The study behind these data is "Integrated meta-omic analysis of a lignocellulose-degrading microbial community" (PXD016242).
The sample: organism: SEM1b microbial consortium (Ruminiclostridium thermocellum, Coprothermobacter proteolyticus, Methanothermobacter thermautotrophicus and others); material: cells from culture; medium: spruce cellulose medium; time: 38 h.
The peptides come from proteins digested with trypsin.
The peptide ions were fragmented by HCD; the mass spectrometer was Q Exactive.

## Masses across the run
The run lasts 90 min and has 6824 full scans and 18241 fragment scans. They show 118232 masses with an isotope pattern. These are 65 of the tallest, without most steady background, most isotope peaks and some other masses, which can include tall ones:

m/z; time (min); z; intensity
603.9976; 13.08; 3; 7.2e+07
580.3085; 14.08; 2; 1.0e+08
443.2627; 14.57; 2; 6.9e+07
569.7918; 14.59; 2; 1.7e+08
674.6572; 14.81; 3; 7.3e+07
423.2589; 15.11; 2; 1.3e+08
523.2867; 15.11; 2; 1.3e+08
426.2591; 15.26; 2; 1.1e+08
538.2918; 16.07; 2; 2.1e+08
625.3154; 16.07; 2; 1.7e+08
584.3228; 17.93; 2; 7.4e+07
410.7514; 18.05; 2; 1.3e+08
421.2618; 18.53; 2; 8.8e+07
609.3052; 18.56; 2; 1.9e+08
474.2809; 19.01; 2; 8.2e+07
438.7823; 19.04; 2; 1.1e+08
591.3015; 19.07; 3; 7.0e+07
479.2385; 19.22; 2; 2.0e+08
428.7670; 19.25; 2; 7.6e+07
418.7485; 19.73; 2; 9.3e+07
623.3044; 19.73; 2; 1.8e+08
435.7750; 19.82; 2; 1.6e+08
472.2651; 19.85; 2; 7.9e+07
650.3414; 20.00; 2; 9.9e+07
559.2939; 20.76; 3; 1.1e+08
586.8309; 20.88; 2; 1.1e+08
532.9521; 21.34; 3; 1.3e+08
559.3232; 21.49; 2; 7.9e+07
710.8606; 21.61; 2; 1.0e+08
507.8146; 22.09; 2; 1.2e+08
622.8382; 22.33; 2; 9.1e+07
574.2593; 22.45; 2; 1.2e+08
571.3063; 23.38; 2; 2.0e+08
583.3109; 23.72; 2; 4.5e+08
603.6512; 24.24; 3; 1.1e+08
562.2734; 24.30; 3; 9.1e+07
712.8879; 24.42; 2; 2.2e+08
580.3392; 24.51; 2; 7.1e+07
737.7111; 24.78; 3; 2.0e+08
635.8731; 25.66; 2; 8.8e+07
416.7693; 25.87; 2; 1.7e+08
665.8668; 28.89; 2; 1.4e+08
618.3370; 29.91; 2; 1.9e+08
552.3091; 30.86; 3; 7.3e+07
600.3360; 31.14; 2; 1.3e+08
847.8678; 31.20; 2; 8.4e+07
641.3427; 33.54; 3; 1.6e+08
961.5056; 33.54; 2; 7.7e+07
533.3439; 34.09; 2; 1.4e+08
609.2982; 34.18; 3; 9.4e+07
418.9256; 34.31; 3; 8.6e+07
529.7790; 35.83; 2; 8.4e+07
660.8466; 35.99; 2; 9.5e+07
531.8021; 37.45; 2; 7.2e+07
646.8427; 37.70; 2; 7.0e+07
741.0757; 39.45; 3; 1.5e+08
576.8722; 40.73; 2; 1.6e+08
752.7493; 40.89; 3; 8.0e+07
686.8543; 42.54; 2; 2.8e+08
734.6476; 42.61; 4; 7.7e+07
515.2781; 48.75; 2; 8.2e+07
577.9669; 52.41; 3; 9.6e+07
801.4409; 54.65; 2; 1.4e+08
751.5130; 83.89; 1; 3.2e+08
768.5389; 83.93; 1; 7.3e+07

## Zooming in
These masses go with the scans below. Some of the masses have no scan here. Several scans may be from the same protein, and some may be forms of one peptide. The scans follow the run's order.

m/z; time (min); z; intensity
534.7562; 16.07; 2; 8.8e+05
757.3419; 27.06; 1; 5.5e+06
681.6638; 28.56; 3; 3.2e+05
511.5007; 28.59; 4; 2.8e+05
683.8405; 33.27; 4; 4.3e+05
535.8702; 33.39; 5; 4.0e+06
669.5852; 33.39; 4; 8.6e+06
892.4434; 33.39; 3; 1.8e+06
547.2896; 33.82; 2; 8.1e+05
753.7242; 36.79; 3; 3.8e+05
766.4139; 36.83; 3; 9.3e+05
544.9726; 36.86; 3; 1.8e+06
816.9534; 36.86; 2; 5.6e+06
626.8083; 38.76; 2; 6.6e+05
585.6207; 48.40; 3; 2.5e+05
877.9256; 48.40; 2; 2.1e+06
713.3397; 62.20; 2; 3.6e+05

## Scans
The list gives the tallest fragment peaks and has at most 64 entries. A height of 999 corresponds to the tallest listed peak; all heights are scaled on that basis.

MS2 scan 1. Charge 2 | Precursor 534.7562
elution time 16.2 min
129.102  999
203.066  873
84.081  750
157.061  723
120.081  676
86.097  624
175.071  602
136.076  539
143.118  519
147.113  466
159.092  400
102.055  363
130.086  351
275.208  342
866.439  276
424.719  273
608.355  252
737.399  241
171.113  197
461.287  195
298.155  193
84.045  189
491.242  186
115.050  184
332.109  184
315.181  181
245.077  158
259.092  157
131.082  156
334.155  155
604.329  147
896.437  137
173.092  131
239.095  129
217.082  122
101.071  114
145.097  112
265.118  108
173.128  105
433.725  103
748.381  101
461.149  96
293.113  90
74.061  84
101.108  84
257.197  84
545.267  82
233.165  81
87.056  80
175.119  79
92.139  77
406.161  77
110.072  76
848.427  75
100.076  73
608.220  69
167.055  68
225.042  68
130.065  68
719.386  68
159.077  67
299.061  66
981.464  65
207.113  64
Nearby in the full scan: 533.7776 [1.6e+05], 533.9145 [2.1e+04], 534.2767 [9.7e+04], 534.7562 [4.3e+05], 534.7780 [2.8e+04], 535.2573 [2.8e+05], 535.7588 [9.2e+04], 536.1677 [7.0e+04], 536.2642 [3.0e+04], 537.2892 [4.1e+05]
Labelled peaks: 147.113 is y1 +K, 275.208 is y2 +K, 461.287 is y3 +W, 608.355 is y4 +F, 737.399 is y5 +E, 866.439 is y6 +E, 433.725 is y6(2+), 981.464 is y7 +D, 491.242 is y7(2+), 203.066 is b2 +SD, 332.109 is b3 +E, 461.149 is b4 +E, 608.220 is b5 +F, 129.102 is y1-H2O, 130.086 is y1-NH3, 257.197 is y2-H2O, 719.386 is y5-H2O, 848.427 is y6-H2O, 424.719 is y6-H2O(2+), 175.071 is a2, 217.082 is DE-CO internal, 245.077 is DE internal, 259.092 is EE internal, 315.181 is WK internal, 334.155 is FW internal, 406.161 is EEF internal, 84.045 is immonium E-H2O, 84.081 is immonium K-NH3, 101.108 is immonium K, 102.055 is immonium E, 120.081 is immonium F, 159.092 is immonium W
Interpretation: SDEEFWKK (confidence 0.99)
Source protein: DUF1911 domain-containing protein (Cthe_1196, A3DEP9, Acetivibrio thermocellus)

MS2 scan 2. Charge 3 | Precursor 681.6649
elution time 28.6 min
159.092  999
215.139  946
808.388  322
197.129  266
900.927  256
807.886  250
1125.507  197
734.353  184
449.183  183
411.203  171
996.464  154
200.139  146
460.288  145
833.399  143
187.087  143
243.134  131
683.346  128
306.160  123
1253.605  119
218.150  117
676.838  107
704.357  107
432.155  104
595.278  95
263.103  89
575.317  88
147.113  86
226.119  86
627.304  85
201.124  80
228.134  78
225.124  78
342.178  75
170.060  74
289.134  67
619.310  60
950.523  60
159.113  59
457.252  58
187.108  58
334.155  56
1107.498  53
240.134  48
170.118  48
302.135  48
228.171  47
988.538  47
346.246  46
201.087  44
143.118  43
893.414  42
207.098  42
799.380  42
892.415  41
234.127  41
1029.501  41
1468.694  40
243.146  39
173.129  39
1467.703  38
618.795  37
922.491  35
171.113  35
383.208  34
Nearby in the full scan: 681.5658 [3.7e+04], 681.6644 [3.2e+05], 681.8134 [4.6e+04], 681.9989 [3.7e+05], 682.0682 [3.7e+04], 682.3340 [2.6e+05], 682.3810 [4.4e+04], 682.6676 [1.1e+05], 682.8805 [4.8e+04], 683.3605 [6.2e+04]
Labelled peaks: 147.113 is y1 +K, 218.150 is y2 +A, 346.246 is y3 +K, 460.288 is y4 +N, 575.317 is y5 +D, 704.357 is y6 +E, 833.399 is y7 +E, 996.464 is y8 +Y, 1125.507 is y9 +E, 1253.605 is y10 +K, 627.304 is y10(2+), 676.838 is y11(2+) +V, 1467.703 is y12 +D, 734.353 is y12(2+), 807.886 is y13(2+) +F, 900.927 is y14(2+) +W, 243.134 is b2 +EI, 200.139 is y2-H2O, 201.124 is y2-NH3, 1107.498 is y9-H2O, 618.795 is y10-NH3(2+), 799.380 is y13-NH3(2+), 892.415 is y14-NH3(2+), 225.124 is b2-H2O, 411.203 is b3-H2O, 1029.501 is b8-H2O, 215.139 is a2, 228.171 is VK internal, 243.146 is NK internal, 263.103 is FD internal, 306.160 is WF-CO internal, 334.155 is WF internal, 449.183 is WFD internal, 159.092 is immonium W, 808.388 is y13(2+) isotope, 1468.694 is y12 isotope
Interpretation: EIWFDVKEYEEDNKAK (confidence 0.99)
Source protein: DUF1911 domain-containing protein (Cthe_1196, A3DEP9, Acetivibrio thermocellus)

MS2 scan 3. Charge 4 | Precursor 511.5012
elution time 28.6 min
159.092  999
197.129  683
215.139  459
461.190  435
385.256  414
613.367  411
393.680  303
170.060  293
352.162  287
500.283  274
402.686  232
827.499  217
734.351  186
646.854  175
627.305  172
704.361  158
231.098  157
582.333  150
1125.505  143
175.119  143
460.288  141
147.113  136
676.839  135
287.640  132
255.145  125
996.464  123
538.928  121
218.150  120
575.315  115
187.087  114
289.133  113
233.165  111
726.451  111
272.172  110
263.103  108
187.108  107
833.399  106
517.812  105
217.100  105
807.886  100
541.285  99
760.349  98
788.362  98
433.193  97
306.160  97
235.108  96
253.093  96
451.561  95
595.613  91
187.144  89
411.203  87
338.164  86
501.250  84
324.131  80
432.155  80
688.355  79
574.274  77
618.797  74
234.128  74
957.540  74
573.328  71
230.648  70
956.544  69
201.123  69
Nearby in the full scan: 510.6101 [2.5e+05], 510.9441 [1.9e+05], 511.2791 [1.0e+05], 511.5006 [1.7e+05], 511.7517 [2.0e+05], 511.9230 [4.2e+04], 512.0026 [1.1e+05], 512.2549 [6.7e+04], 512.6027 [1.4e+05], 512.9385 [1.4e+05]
Same neutral mass as scan 2, in a different charge state and at about the same time. Shared peaks include that scan's y6, y7, y8, y9, y10(2+), y11(2+), y12(2+) and y13(2+).
Labelled peaks: 147.113 is y1 +K, 218.150 is y2 +A, 460.288 is y4 +NK, 230.648 is y4(2+), 575.315 is y5 +D, 704.361 is y6 +E, 833.399 is y7 +E, 996.464 is y8 +Y, 1125.505 is y9 +E, 627.305 is y10(2+) +K, 676.839 is y11(2+) +V, 451.561 is y11(3+), 734.351 is y12(2+) +D, 807.886 is y13(2+) +F, 538.928 is y13(3+), 201.123 is y2-NH3, 618.797 is y10-NH3(2+), 411.203 is b3-H2O, 215.139 is a2, 159.092 is immonium W
Interpretation: EIWFDVKEYEEDNKAK (confidence 0.99)
Source protein: DUF1911 domain-containing protein (Cthe_1196, A3DEP9, Acetivibrio thermocellus)

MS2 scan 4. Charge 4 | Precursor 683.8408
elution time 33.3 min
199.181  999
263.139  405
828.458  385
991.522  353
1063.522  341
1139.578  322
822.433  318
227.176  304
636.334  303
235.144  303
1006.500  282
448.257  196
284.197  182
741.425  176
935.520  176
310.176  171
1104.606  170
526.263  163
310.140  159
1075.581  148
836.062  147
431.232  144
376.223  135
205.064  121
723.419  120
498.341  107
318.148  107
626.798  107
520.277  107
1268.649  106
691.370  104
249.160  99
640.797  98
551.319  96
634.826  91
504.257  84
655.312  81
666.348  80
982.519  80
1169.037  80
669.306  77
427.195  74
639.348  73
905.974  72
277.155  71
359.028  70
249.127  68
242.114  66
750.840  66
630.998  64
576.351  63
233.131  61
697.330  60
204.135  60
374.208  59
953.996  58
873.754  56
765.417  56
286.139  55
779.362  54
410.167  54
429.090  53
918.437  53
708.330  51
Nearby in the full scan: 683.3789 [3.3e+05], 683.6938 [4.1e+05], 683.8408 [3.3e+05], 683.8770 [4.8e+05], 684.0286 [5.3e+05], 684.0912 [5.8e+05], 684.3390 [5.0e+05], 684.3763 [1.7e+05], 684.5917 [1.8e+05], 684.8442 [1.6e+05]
Labelled peaks: 310.176 is y2 +YK, 504.257 is y3 +H[Carbamidomethyl], 1063.522 is y8, 779.362 is y19(3+), 836.062 is y21(3+) +GL, 873.754 is y22(3+) +L, 227.176 is b2 +IL, 284.197 is b3 +G, 199.181 is a2, 286.139 is GLD internal
Interpretation: ILGLDDSALKDNNHYPYDLAH[Carbamidomethyl]YK (confidence 0.30)
Source protein: DUF1911 domain-containing protein (Cthe_1196, A3DEP9, Acetivibrio thermocellus), if the peptide is right

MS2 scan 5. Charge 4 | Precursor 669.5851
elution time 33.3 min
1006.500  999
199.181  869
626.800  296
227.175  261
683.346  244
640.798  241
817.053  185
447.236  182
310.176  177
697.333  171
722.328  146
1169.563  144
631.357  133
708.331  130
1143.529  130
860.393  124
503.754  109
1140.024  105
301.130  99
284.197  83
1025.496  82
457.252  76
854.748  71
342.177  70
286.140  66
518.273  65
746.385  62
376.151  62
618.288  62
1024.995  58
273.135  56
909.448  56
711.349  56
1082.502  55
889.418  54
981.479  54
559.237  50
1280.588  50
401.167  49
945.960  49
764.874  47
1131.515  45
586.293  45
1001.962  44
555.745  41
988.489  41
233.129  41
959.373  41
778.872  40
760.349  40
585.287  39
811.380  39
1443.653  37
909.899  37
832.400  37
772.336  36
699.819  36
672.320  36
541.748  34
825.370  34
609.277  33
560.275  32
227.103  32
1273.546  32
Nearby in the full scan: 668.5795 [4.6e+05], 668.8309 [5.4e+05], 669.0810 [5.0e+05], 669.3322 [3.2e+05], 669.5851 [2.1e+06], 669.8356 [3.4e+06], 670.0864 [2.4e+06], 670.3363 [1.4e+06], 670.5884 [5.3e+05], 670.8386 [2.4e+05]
Labelled peaks: 310.176 is y2 +YK, 447.236 is y3 +H, 518.273 is y4 +A, 631.357 is y5 +L, 746.385 is y6 +D, 909.448 is y7 +Y, 1006.500 is y8 +P, 503.754 is y8(2+), 1169.563 is y9 +Y, 585.287 is y9(2+), 825.370 is y13(2+), 889.418 is y14(2+) +K, 945.960 is y15(2+) +L, 981.479 is y16(2+) +A, 1024.995 is y17(2+) +S, 1082.502 is y18(2+) +D, 1140.024 is y19(2+) +D, 760.349 is y19(3+), 817.053 is y21(3+) +GL, 854.748 is y22(3+) +L, 227.175 is b2 +IL, 284.197 is b3 +G, 988.489 is y8-H2O, 1131.515 is y19-NH3(2+), 199.181 is a2, 273.135 is HY-CO internal, 286.140 is GLD internal, 301.130 is HY internal, 376.151 is PYD internal, 401.167 is GLDD internal, 560.275 is PYDLA internal, 697.333 is PYDLAH internal, 1025.496 is y17(2+) isotope
Interpretation: ILGLDDSALKDNNHYPYDLAHYK (confidence 0.99)
Source protein: DUF1911 domain-containing protein (Cthe_1196, A3DEP9, Acetivibrio thermocellus)

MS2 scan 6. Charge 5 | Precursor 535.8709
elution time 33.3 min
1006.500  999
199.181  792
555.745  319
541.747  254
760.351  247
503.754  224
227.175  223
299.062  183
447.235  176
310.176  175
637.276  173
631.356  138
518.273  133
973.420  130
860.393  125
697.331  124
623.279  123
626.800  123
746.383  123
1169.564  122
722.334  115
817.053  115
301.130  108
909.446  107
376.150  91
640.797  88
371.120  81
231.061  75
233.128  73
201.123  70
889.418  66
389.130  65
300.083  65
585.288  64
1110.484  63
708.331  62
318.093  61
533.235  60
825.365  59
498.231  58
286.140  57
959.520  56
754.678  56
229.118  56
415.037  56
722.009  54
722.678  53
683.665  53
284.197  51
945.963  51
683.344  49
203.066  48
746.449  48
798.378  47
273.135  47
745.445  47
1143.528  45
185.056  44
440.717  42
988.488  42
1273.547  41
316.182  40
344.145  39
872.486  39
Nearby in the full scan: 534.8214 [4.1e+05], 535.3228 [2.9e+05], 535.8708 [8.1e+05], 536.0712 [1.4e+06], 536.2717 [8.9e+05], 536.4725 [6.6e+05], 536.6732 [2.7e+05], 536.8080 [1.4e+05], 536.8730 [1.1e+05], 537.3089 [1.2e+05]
Same neutral mass as scan 5, in a different charge state and at about the same time. Shared peaks include scan 5's y8(2+), y9, y9(2+), y13(2+), y14(2+), y15(2+), y19(3+) and y21(3+).
Labelled peaks: 310.176 is y2 +YK, 447.235 is y3 +H, 518.273 is y4 +A, 631.356 is y5 +L, 316.182 is y5(2+), 746.383 is y6 +D, 909.446 is y7 +Y, 1006.500 is y8 +P, 503.754 is y8(2+), 1169.564 is y9 +Y, 585.288 is y9(2+), 825.365 is y13(2+), 889.418 is y14(2+) +K, 945.963 is y15(2+) +L, 683.665 is y17(3+) +SA, 722.009 is y18(3+) +D, 760.351 is y19(3+) +D, 817.053 is y21(3+) +GL, 227.175 is b2 +IL, 284.197 is b3 +G, 988.488 is y8-H2O, 199.181 is a2, 185.056 is DS-H2O internal, 201.123 is LD-CO internal, 203.066 is DS internal, 229.118 is LD internal, 231.061 is DD internal, 273.135 is HY-CO internal, 286.140 is GLD internal, 300.083 is DDS-H2O internal, 301.130 is HY internal, 318.093 is DDS internal, 344.145 is LDD internal, 376.150 is PYD internal, 389.130 is DDSA internal, 697.331 is PYDLAH internal
Interpretation: ILGLDDSALKDNNHYPYDLAHYK (confidence 0.99)
Source protein: DUF1911 domain-containing protein (Cthe_1196, A3DEP9, Acetivibrio thermocellus)

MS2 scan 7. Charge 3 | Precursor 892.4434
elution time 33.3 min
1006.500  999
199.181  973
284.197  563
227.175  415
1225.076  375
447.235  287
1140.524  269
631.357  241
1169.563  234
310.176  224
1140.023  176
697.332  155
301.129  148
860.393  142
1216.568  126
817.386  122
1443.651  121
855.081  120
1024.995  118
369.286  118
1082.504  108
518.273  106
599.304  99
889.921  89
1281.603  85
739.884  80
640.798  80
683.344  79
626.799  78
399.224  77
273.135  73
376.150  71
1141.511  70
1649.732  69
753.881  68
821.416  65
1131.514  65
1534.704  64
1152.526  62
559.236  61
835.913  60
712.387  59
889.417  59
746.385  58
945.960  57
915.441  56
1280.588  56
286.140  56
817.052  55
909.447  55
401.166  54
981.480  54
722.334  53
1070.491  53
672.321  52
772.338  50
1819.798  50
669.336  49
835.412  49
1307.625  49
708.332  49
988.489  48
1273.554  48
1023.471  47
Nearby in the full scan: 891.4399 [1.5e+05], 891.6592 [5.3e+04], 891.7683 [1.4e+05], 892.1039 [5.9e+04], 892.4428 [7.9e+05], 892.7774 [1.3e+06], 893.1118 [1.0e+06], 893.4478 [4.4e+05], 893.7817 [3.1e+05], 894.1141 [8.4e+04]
The same neutral mass as scan 5, at another charge and at about the same time. Shared peaks include scan 5's y9, y14(2+), y15(2+), y16(2+), y17(2+), y18(2+), y19(2+) and y21(3+).
Labelled peaks: 310.176 is y2 +YK, 447.235 is y3 +H, 518.273 is y4 +A, 631.357 is y5 +L, 746.385 is y6 +D, 909.447 is y7 +Y, 1006.500 is y8 +P, 1169.563 is y9 +Y, 1534.704 is y12 +NNH, 1649.732 is y13 +D, 889.417 is y14(2+) +K, 945.960 is y15(2+) +L, 981.480 is y16(2+) +A, 1024.995 is y17(2+) +S, 1082.504 is y18(2+) +D, 1140.023 is y19(2+) +D, 1225.076 is y21(2+) +GL, 817.052 is y21(3+), 227.175 is b2 +IL, 284.197 is b3 +G, 753.881 is b14(2+), 835.412 is b15(2+) +Y, 988.489 is y8-H2O, 1152.526 is y9-NH3, 1131.514 is y19-NH3(2+), 1216.568 is y21-NH3(2+), 199.181 is a2, 273.135 is HY-CO internal, 286.140 is GLD internal, 301.129 is HY internal, 376.150 is PYD internal, 399.224 is LGLD internal, 401.166 is GLDD internal, 697.332 is PYDLAH internal, 817.386 is y21(3+) isotope, 835.913 is b15(2+) isotope, 889.921 is y14(2+) isotope, 1140.524 is y19(2+) isotope
Interpretation: ILGLDDSALKDNNHYPYDLAHYK (confidence 0.99)
Source protein: DUF1911 domain-containing protein (Cthe_1196, A3DEP9, Acetivibrio thermocellus)

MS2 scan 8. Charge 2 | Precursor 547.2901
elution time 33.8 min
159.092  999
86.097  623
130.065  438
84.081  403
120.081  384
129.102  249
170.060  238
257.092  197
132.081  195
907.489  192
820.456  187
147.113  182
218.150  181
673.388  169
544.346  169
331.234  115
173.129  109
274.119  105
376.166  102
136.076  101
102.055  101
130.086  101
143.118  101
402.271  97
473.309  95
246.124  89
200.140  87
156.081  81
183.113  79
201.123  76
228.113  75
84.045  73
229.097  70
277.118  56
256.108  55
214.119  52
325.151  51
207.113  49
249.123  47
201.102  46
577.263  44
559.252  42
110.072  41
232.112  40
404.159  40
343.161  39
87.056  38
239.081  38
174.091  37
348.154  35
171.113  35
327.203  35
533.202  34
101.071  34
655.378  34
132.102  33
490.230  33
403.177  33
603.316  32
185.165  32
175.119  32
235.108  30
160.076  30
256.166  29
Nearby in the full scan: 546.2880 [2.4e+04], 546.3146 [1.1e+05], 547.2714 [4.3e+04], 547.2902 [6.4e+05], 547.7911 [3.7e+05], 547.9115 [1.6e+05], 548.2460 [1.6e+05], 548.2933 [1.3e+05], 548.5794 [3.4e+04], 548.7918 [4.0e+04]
Labelled peaks: 147.113 is y1 +K, 218.150 is y2 +A, 331.234 is y3 +L, 402.271 is y4 +A, 473.309 is y5 +A, 544.346 is y6 +A, 673.388 is y7 +E, 820.456 is y8 +F, 907.489 is y9 +S, 274.119 is b2 +WS, 129.102 is y1-H2O, 130.086 is y1-NH3, 200.140 is y2-H2O, 201.123 is y2-NH3, 655.378 is y7-H2O, 256.108 is b2-H2O, 403.177 is b3-H2O, 246.124 is a2, 207.113 is SF-CO internal, 214.119 is AAA internal, 235.108 is SF internal, 249.123 is FE-CO internal, 256.166 is AAL internal, 277.118 is FE internal, 327.203 is AAAL internal, 343.161 is EAAA internal, 348.154 is FEA internal, 84.045 is immonium E-H2O, 84.081 is immonium K-NH3, 86.097 is immonium L/I, 102.055 is immonium E, 120.081 is immonium F, 159.092 is immonium W
Interpretation: WSFEAAALAK (confidence 0.99)
Source protein: DUF1911 domain-containing protein (Cthe_1196, A3DEP9, Acetivibrio thermocellus)

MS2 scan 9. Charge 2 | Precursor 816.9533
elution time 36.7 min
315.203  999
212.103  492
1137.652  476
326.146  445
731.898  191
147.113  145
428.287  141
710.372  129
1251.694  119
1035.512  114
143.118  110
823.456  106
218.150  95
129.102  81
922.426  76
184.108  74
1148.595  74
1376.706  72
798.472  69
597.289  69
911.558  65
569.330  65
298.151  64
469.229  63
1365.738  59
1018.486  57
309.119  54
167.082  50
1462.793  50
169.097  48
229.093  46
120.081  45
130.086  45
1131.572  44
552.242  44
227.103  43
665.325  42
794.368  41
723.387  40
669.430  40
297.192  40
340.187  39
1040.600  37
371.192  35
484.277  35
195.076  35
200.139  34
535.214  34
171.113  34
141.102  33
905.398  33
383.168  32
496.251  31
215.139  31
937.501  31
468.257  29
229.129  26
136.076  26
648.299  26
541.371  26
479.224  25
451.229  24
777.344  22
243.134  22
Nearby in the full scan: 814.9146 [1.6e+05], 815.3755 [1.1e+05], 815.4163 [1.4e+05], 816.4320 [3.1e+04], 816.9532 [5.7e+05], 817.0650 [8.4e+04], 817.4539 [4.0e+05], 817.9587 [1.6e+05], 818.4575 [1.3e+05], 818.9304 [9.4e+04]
Labelled peaks: 147.113 is y1 +K, 218.150 is y2 +A, 315.203 is y3 +P, 428.287 is y4 +I, 541.371 is y5 +I, 669.430 is y6 +Q, 798.472 is y7 +E, 911.558 is y8 +L, 1040.600 is y9 +E, 1137.652 is y10 +P, 569.330 is y10(2+), 1251.694 is y11 +N, 1365.738 is y12 +N, 1462.793 is y13 +P, 731.898 is y13(2+), 171.113 is b2 +GI, 496.251 is b5 +PNN, 129.102 is y1-H2O, 130.086 is y1-NH3, 200.139 is y2-H2O, 297.192 is y3-H2O, 723.387 is y13-NH3(2+), 479.224 is b5-NH3, 143.118 is a2, 468.257 is a5, 141.102 is PA-CO internal, 169.097 is PA internal, 184.108 is PN-CO internal, 212.103 is PN internal, 215.139 is EL-CO internal, 227.103 is PE internal, 229.093 is NN internal, 243.134 is EL internal, 326.146 is PNN internal, 340.187 is PEL internal, 371.192 is LEQ internal, 469.229 is PELE internal, 484.277 is LEQI internal, 552.242 is PNNPE internal, 597.289 is PELEQ internal, 665.325 is PNNPEL internal, 710.372 is PELEQI internal
Interpretation: GIPNNPELEQIIPAK (confidence 0.99)
Source protein: DUF1911 domain-containing protein (Cthe_1196, A3DEP9, Acetivibrio thermocellus)

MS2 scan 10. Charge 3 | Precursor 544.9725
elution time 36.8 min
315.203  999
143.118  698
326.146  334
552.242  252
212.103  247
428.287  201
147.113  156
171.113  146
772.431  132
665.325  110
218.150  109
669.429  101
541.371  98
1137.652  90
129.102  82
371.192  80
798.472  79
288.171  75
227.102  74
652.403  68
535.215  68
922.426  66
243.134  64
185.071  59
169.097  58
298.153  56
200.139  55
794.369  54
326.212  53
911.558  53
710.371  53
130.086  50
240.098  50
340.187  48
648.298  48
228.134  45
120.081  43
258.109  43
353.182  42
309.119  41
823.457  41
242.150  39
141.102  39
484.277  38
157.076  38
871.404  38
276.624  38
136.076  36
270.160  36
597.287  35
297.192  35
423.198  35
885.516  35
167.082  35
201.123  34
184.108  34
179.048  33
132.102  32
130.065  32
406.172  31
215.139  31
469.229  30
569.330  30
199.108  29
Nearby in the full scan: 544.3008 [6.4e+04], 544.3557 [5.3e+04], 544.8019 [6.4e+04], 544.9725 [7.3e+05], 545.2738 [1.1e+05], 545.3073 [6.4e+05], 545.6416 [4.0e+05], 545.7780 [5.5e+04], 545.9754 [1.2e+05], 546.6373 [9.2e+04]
Same neutral mass as scan 9, in a different charge state and at about the same time. Recurring here: that scan's y3, y4, y5, y6, y7, y8, y10 and y10(2+).
Labelled peaks: 147.113 is y1 +K, 218.150 is y2 +A, 315.203 is y3 +P, 428.287 is y4 +I, 541.371 is y5 +I, 669.429 is y6 +Q, 798.472 is y7 +E, 911.558 is y8 +L, 1137.652 is y10 +PE, 569.330 is y10(2+), 171.113 is b2 +GI, 129.102 is y1-H2O, 130.086 is y1-NH3, 200.139 is y2-H2O, 201.123 is y2-NH3, 297.192 is y3-H2O, 652.403 is y6-NH3, 143.118 is a2, 141.102 is PA-CO internal, 169.097 is PA internal, 184.108 is PN-CO internal, 199.108 is PE-CO internal, 212.103 is PN internal, 215.139 is EL-CO internal, 227.102 is PE internal, 240.098 is EQ-H2O internal, 242.150 is QI internal, 243.134 is EL internal, 258.109 is EQ internal, 326.146 is PNN internal, 340.187 is PEL internal, 353.182 is LEQ-H2O internal, 371.192 is LEQ internal, 423.198 is PNNP internal, 469.229 is PELE internal, 484.277 is LEQI internal, 552.242 is PNNPE internal, 597.287 is PELEQ internal, 665.325 is PNNPEL internal, 710.371 is PELEQI internal
Interpretation: GIPNNPELEQIIPAK (confidence 0.99)
Source protein: DUF1911 domain-containing protein (Cthe_1196, A3DEP9, Acetivibrio thermocellus)

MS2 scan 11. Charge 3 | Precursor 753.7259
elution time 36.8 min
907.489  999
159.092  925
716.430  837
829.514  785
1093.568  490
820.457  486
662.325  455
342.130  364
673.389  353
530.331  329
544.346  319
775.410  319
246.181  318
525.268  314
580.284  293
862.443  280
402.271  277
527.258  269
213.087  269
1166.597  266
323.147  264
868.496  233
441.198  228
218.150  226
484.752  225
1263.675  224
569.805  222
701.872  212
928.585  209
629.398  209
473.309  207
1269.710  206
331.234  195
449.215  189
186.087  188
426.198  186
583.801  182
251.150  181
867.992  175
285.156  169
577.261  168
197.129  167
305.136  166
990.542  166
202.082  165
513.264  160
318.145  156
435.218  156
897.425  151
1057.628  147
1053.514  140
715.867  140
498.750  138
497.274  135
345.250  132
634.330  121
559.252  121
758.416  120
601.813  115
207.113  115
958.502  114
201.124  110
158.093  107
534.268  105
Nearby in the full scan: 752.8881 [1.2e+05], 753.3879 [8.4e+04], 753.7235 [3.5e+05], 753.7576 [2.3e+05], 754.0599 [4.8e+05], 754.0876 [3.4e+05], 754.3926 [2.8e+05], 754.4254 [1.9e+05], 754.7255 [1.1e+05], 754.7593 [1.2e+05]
Against scan 8, this peptide measures about 1165.59 Da heavier. Recurring here: scan 8's y2, y3, y4, y5, y6, y7, y8 and y9.
Labelled peaks: 218.150 is y2 +AK, 331.234 is y3 +L, 402.271 is y4 +A, 473.309 is y5 +A, 544.346 is y6 +A, 673.389 is y7 +E, 820.457 is y8 +F, 907.489 is y9 +S, 1093.568 is y10 +W, 1263.675 is y12 +GL, 186.087 is b2 +NA, 323.147 is b3 +H, 580.284 is b5 +KE, 897.425 is b8 +PGY, 449.215 is b8(2+), 498.750 is b9(2+) +V, 1053.514 is b10 +G, 527.258 is b10(2+), 1166.597 is b11 +L, 583.801 is b11(2+), 201.124 is y2-NH3, 305.136 is b3-H2O, 158.093 is a2, 318.145 is PGY internal, 534.268 is LWSF internal, 159.092 is immonium W
Interpretation: NAHKEPGYVGLWSFEAAALAK (confidence 0.99)
Source protein: DUF1911 domain-containing protein (Cthe_1196, A3DEP9, Acetivibrio thermocellus)

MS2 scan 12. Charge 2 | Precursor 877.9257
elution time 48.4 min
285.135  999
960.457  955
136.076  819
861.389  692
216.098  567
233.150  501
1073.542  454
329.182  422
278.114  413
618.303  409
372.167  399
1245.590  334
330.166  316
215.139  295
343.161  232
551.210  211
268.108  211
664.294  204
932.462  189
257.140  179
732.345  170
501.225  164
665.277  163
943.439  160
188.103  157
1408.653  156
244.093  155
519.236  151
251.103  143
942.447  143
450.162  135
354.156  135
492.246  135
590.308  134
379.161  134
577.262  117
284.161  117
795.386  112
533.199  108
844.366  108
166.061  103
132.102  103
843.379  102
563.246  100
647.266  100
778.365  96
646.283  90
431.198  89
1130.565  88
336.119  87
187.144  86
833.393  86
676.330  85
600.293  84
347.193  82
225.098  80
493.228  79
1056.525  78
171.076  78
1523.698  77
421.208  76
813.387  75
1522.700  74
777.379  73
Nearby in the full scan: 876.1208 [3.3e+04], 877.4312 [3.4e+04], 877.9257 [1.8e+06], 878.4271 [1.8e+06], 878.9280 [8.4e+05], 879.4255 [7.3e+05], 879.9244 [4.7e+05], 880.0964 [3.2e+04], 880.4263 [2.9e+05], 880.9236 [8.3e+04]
Labelled peaks: 132.102 is y1 +L, 233.150 is y2 +T, 347.193 is y3 +N, 795.386 is y7, 285.135 is b2 +FH, 372.167 is b3 +S, 519.236 is b4 +F, 618.303 is b5 +V, 732.345 is b6 +N, 861.389 is b7 +E, 431.198 is b7(2+), 960.457 is b8 +V, 1073.542 is b9 +I, 1130.565 is b10 +G, 1245.590 is b11 +D, 1408.653 is b12 +Y, 1522.700 is b13 +N, 215.139 is y2-H2O, 329.182 is y3-H2O, 330.166 is y3-NH3, 492.246 is y4-H2O, 493.228 is y4-NH3, 664.294 is y6-H2O, 665.277 is y6-NH3, 777.379 is y7-H2O, 778.365 is y7-NH3, 354.156 is b3-H2O, 501.225 is b4-H2O, 600.293 is b5-H2O, 843.379 is b7-H2O, 844.366 is b7-NH3, 942.447 is b8-H2O, 943.439 is b8-NH3, 257.140 is a2, 590.308 is a5, 833.393 is a7, 932.462 is a8, 188.103 is NT-CO internal, 216.098 is NT internal, 225.098 is HS internal, 244.093 is NE internal, 278.114 is YN internal, 336.119 is GDY internal, 343.161 is VNE internal, 379.161 is YNT internal, 450.162 is GDYN internal, 136.076 is immonium Y, 1523.698 is b13 isotope
Interpretation: FHSFVNEVIGDYNTL (confidence 0.99)
Source protein: DUF1911 domain-containing protein (Cthe_1196, A3DEP9, Acetivibrio thermocellus)

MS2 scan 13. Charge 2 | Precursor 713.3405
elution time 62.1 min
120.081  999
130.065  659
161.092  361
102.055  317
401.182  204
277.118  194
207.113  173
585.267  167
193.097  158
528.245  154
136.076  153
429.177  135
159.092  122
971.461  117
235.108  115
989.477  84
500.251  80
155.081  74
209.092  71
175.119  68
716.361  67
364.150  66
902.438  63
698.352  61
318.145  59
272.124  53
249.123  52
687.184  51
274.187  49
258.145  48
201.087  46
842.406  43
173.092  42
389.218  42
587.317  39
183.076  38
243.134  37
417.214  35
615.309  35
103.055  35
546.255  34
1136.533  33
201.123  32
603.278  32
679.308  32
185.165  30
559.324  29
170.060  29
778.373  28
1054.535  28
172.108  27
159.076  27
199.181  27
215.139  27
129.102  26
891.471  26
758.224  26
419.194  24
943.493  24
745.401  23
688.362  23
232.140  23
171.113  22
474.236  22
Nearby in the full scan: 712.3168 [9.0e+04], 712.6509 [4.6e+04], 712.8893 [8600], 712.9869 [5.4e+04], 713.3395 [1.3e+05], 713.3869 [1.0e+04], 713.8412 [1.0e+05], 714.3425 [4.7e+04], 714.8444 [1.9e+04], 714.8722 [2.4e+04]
Labelled peaks: 161.092 is y2 +AA, 546.255 is b5, 603.278 is b6 +G, 716.361 is b7 +L, 902.438 is b8 +W, 989.477 is b9 +S, 1136.533 is b10 +F, 272.124 is y3-H2O, 419.194 is y4-H2O, 209.092 is b2-H2O, 429.177 is b4-H2O, 528.245 is b5-H2O, 585.267 is b6-H2O, 698.352 is b7-H2O, 971.461 is b9-H2O, 102.055 is a1, 688.362 is a7, 155.081 is PG internal, 171.113 is GL internal, 173.092 is EA-CO internal, 183.076 is EA-H2O internal, 201.087 is EA internal, 207.113 is SF-CO internal, 235.108 is SF internal, 249.123 is FE-CO internal, 277.118 is FE internal, 318.145 is PGY internal, 364.150 is SFE internal, 417.214 is PGYV internal, 474.236 is PGYVG internal, 587.317 is PGYVGL internal, 120.081 is immonium F, 136.076 is immonium Y, 159.092 is immonium W
Interpretation: EPGYVGLWSFEAA (confidence 0.99)
Source protein: DUF1911 domain-containing protein (Cthe_1196, A3DEP9, Acetivibrio thermocellus)

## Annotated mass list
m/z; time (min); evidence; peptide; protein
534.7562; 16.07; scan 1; SDEEFWKK; DUF1911 domain-containing protein (A3DEP9)
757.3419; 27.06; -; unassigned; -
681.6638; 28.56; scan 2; EIWFDVKEYEEDNKAK; DUF1911 domain-containing protein (A3DEP9)
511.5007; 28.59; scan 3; EIWFDVKEYEEDNKAK; DUF1911 domain-containing protein (A3DEP9)
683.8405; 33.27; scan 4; ILGLDDSALKDNNHYPYDLAH[Carbamidomethyl]YK (only a guess); DUF1911 domain-containing protein (A3DEP9), if the peptide is right
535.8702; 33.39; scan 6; ILGLDDSALKDNNHYPYDLAHYK; DUF1911 domain-containing protein (A3DEP9)
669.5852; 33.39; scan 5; ILGLDDSALKDNNHYPYDLAHYK; DUF1911 domain-containing protein (A3DEP9)
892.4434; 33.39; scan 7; ILGLDDSALKDNNHYPYDLAHYK; DUF1911 domain-containing protein (A3DEP9)
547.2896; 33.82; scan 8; WSFEAAALAK; DUF1911 domain-containing protein (A3DEP9)
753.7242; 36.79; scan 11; NAHKEPGYVGLWSFEAAALAK; DUF1911 domain-containing protein (A3DEP9)
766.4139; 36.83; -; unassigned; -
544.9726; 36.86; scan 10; GIPNNPELEQIIPAK; DUF1911 domain-containing protein (A3DEP9)
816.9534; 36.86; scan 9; GIPNNPELEQIIPAK; DUF1911 domain-containing protein (A3DEP9)
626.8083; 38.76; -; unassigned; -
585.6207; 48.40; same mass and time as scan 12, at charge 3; FHSFVNEVIGDYNTL; DUF1911 domain-containing protein (A3DEP9)
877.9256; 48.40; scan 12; FHSFVNEVIGDYNTL; DUF1911 domain-containing protein (A3DEP9)
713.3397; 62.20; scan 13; EPGYVGLWSFEAA; DUF1911 domain-containing protein (A3DEP9)

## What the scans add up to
- Scans 1, 2, 3, 5, 6, 7, 8, 9, 10, 11, 12 and 13: 8 peptides of DUF1911 domain-containing protein (Cthe_1196, A3DEP9, Acetivibrio thermocellus). These scans cover residues 203-246, 273-310 and 315-330 of its 412 residues. Scan 4 may belong here too.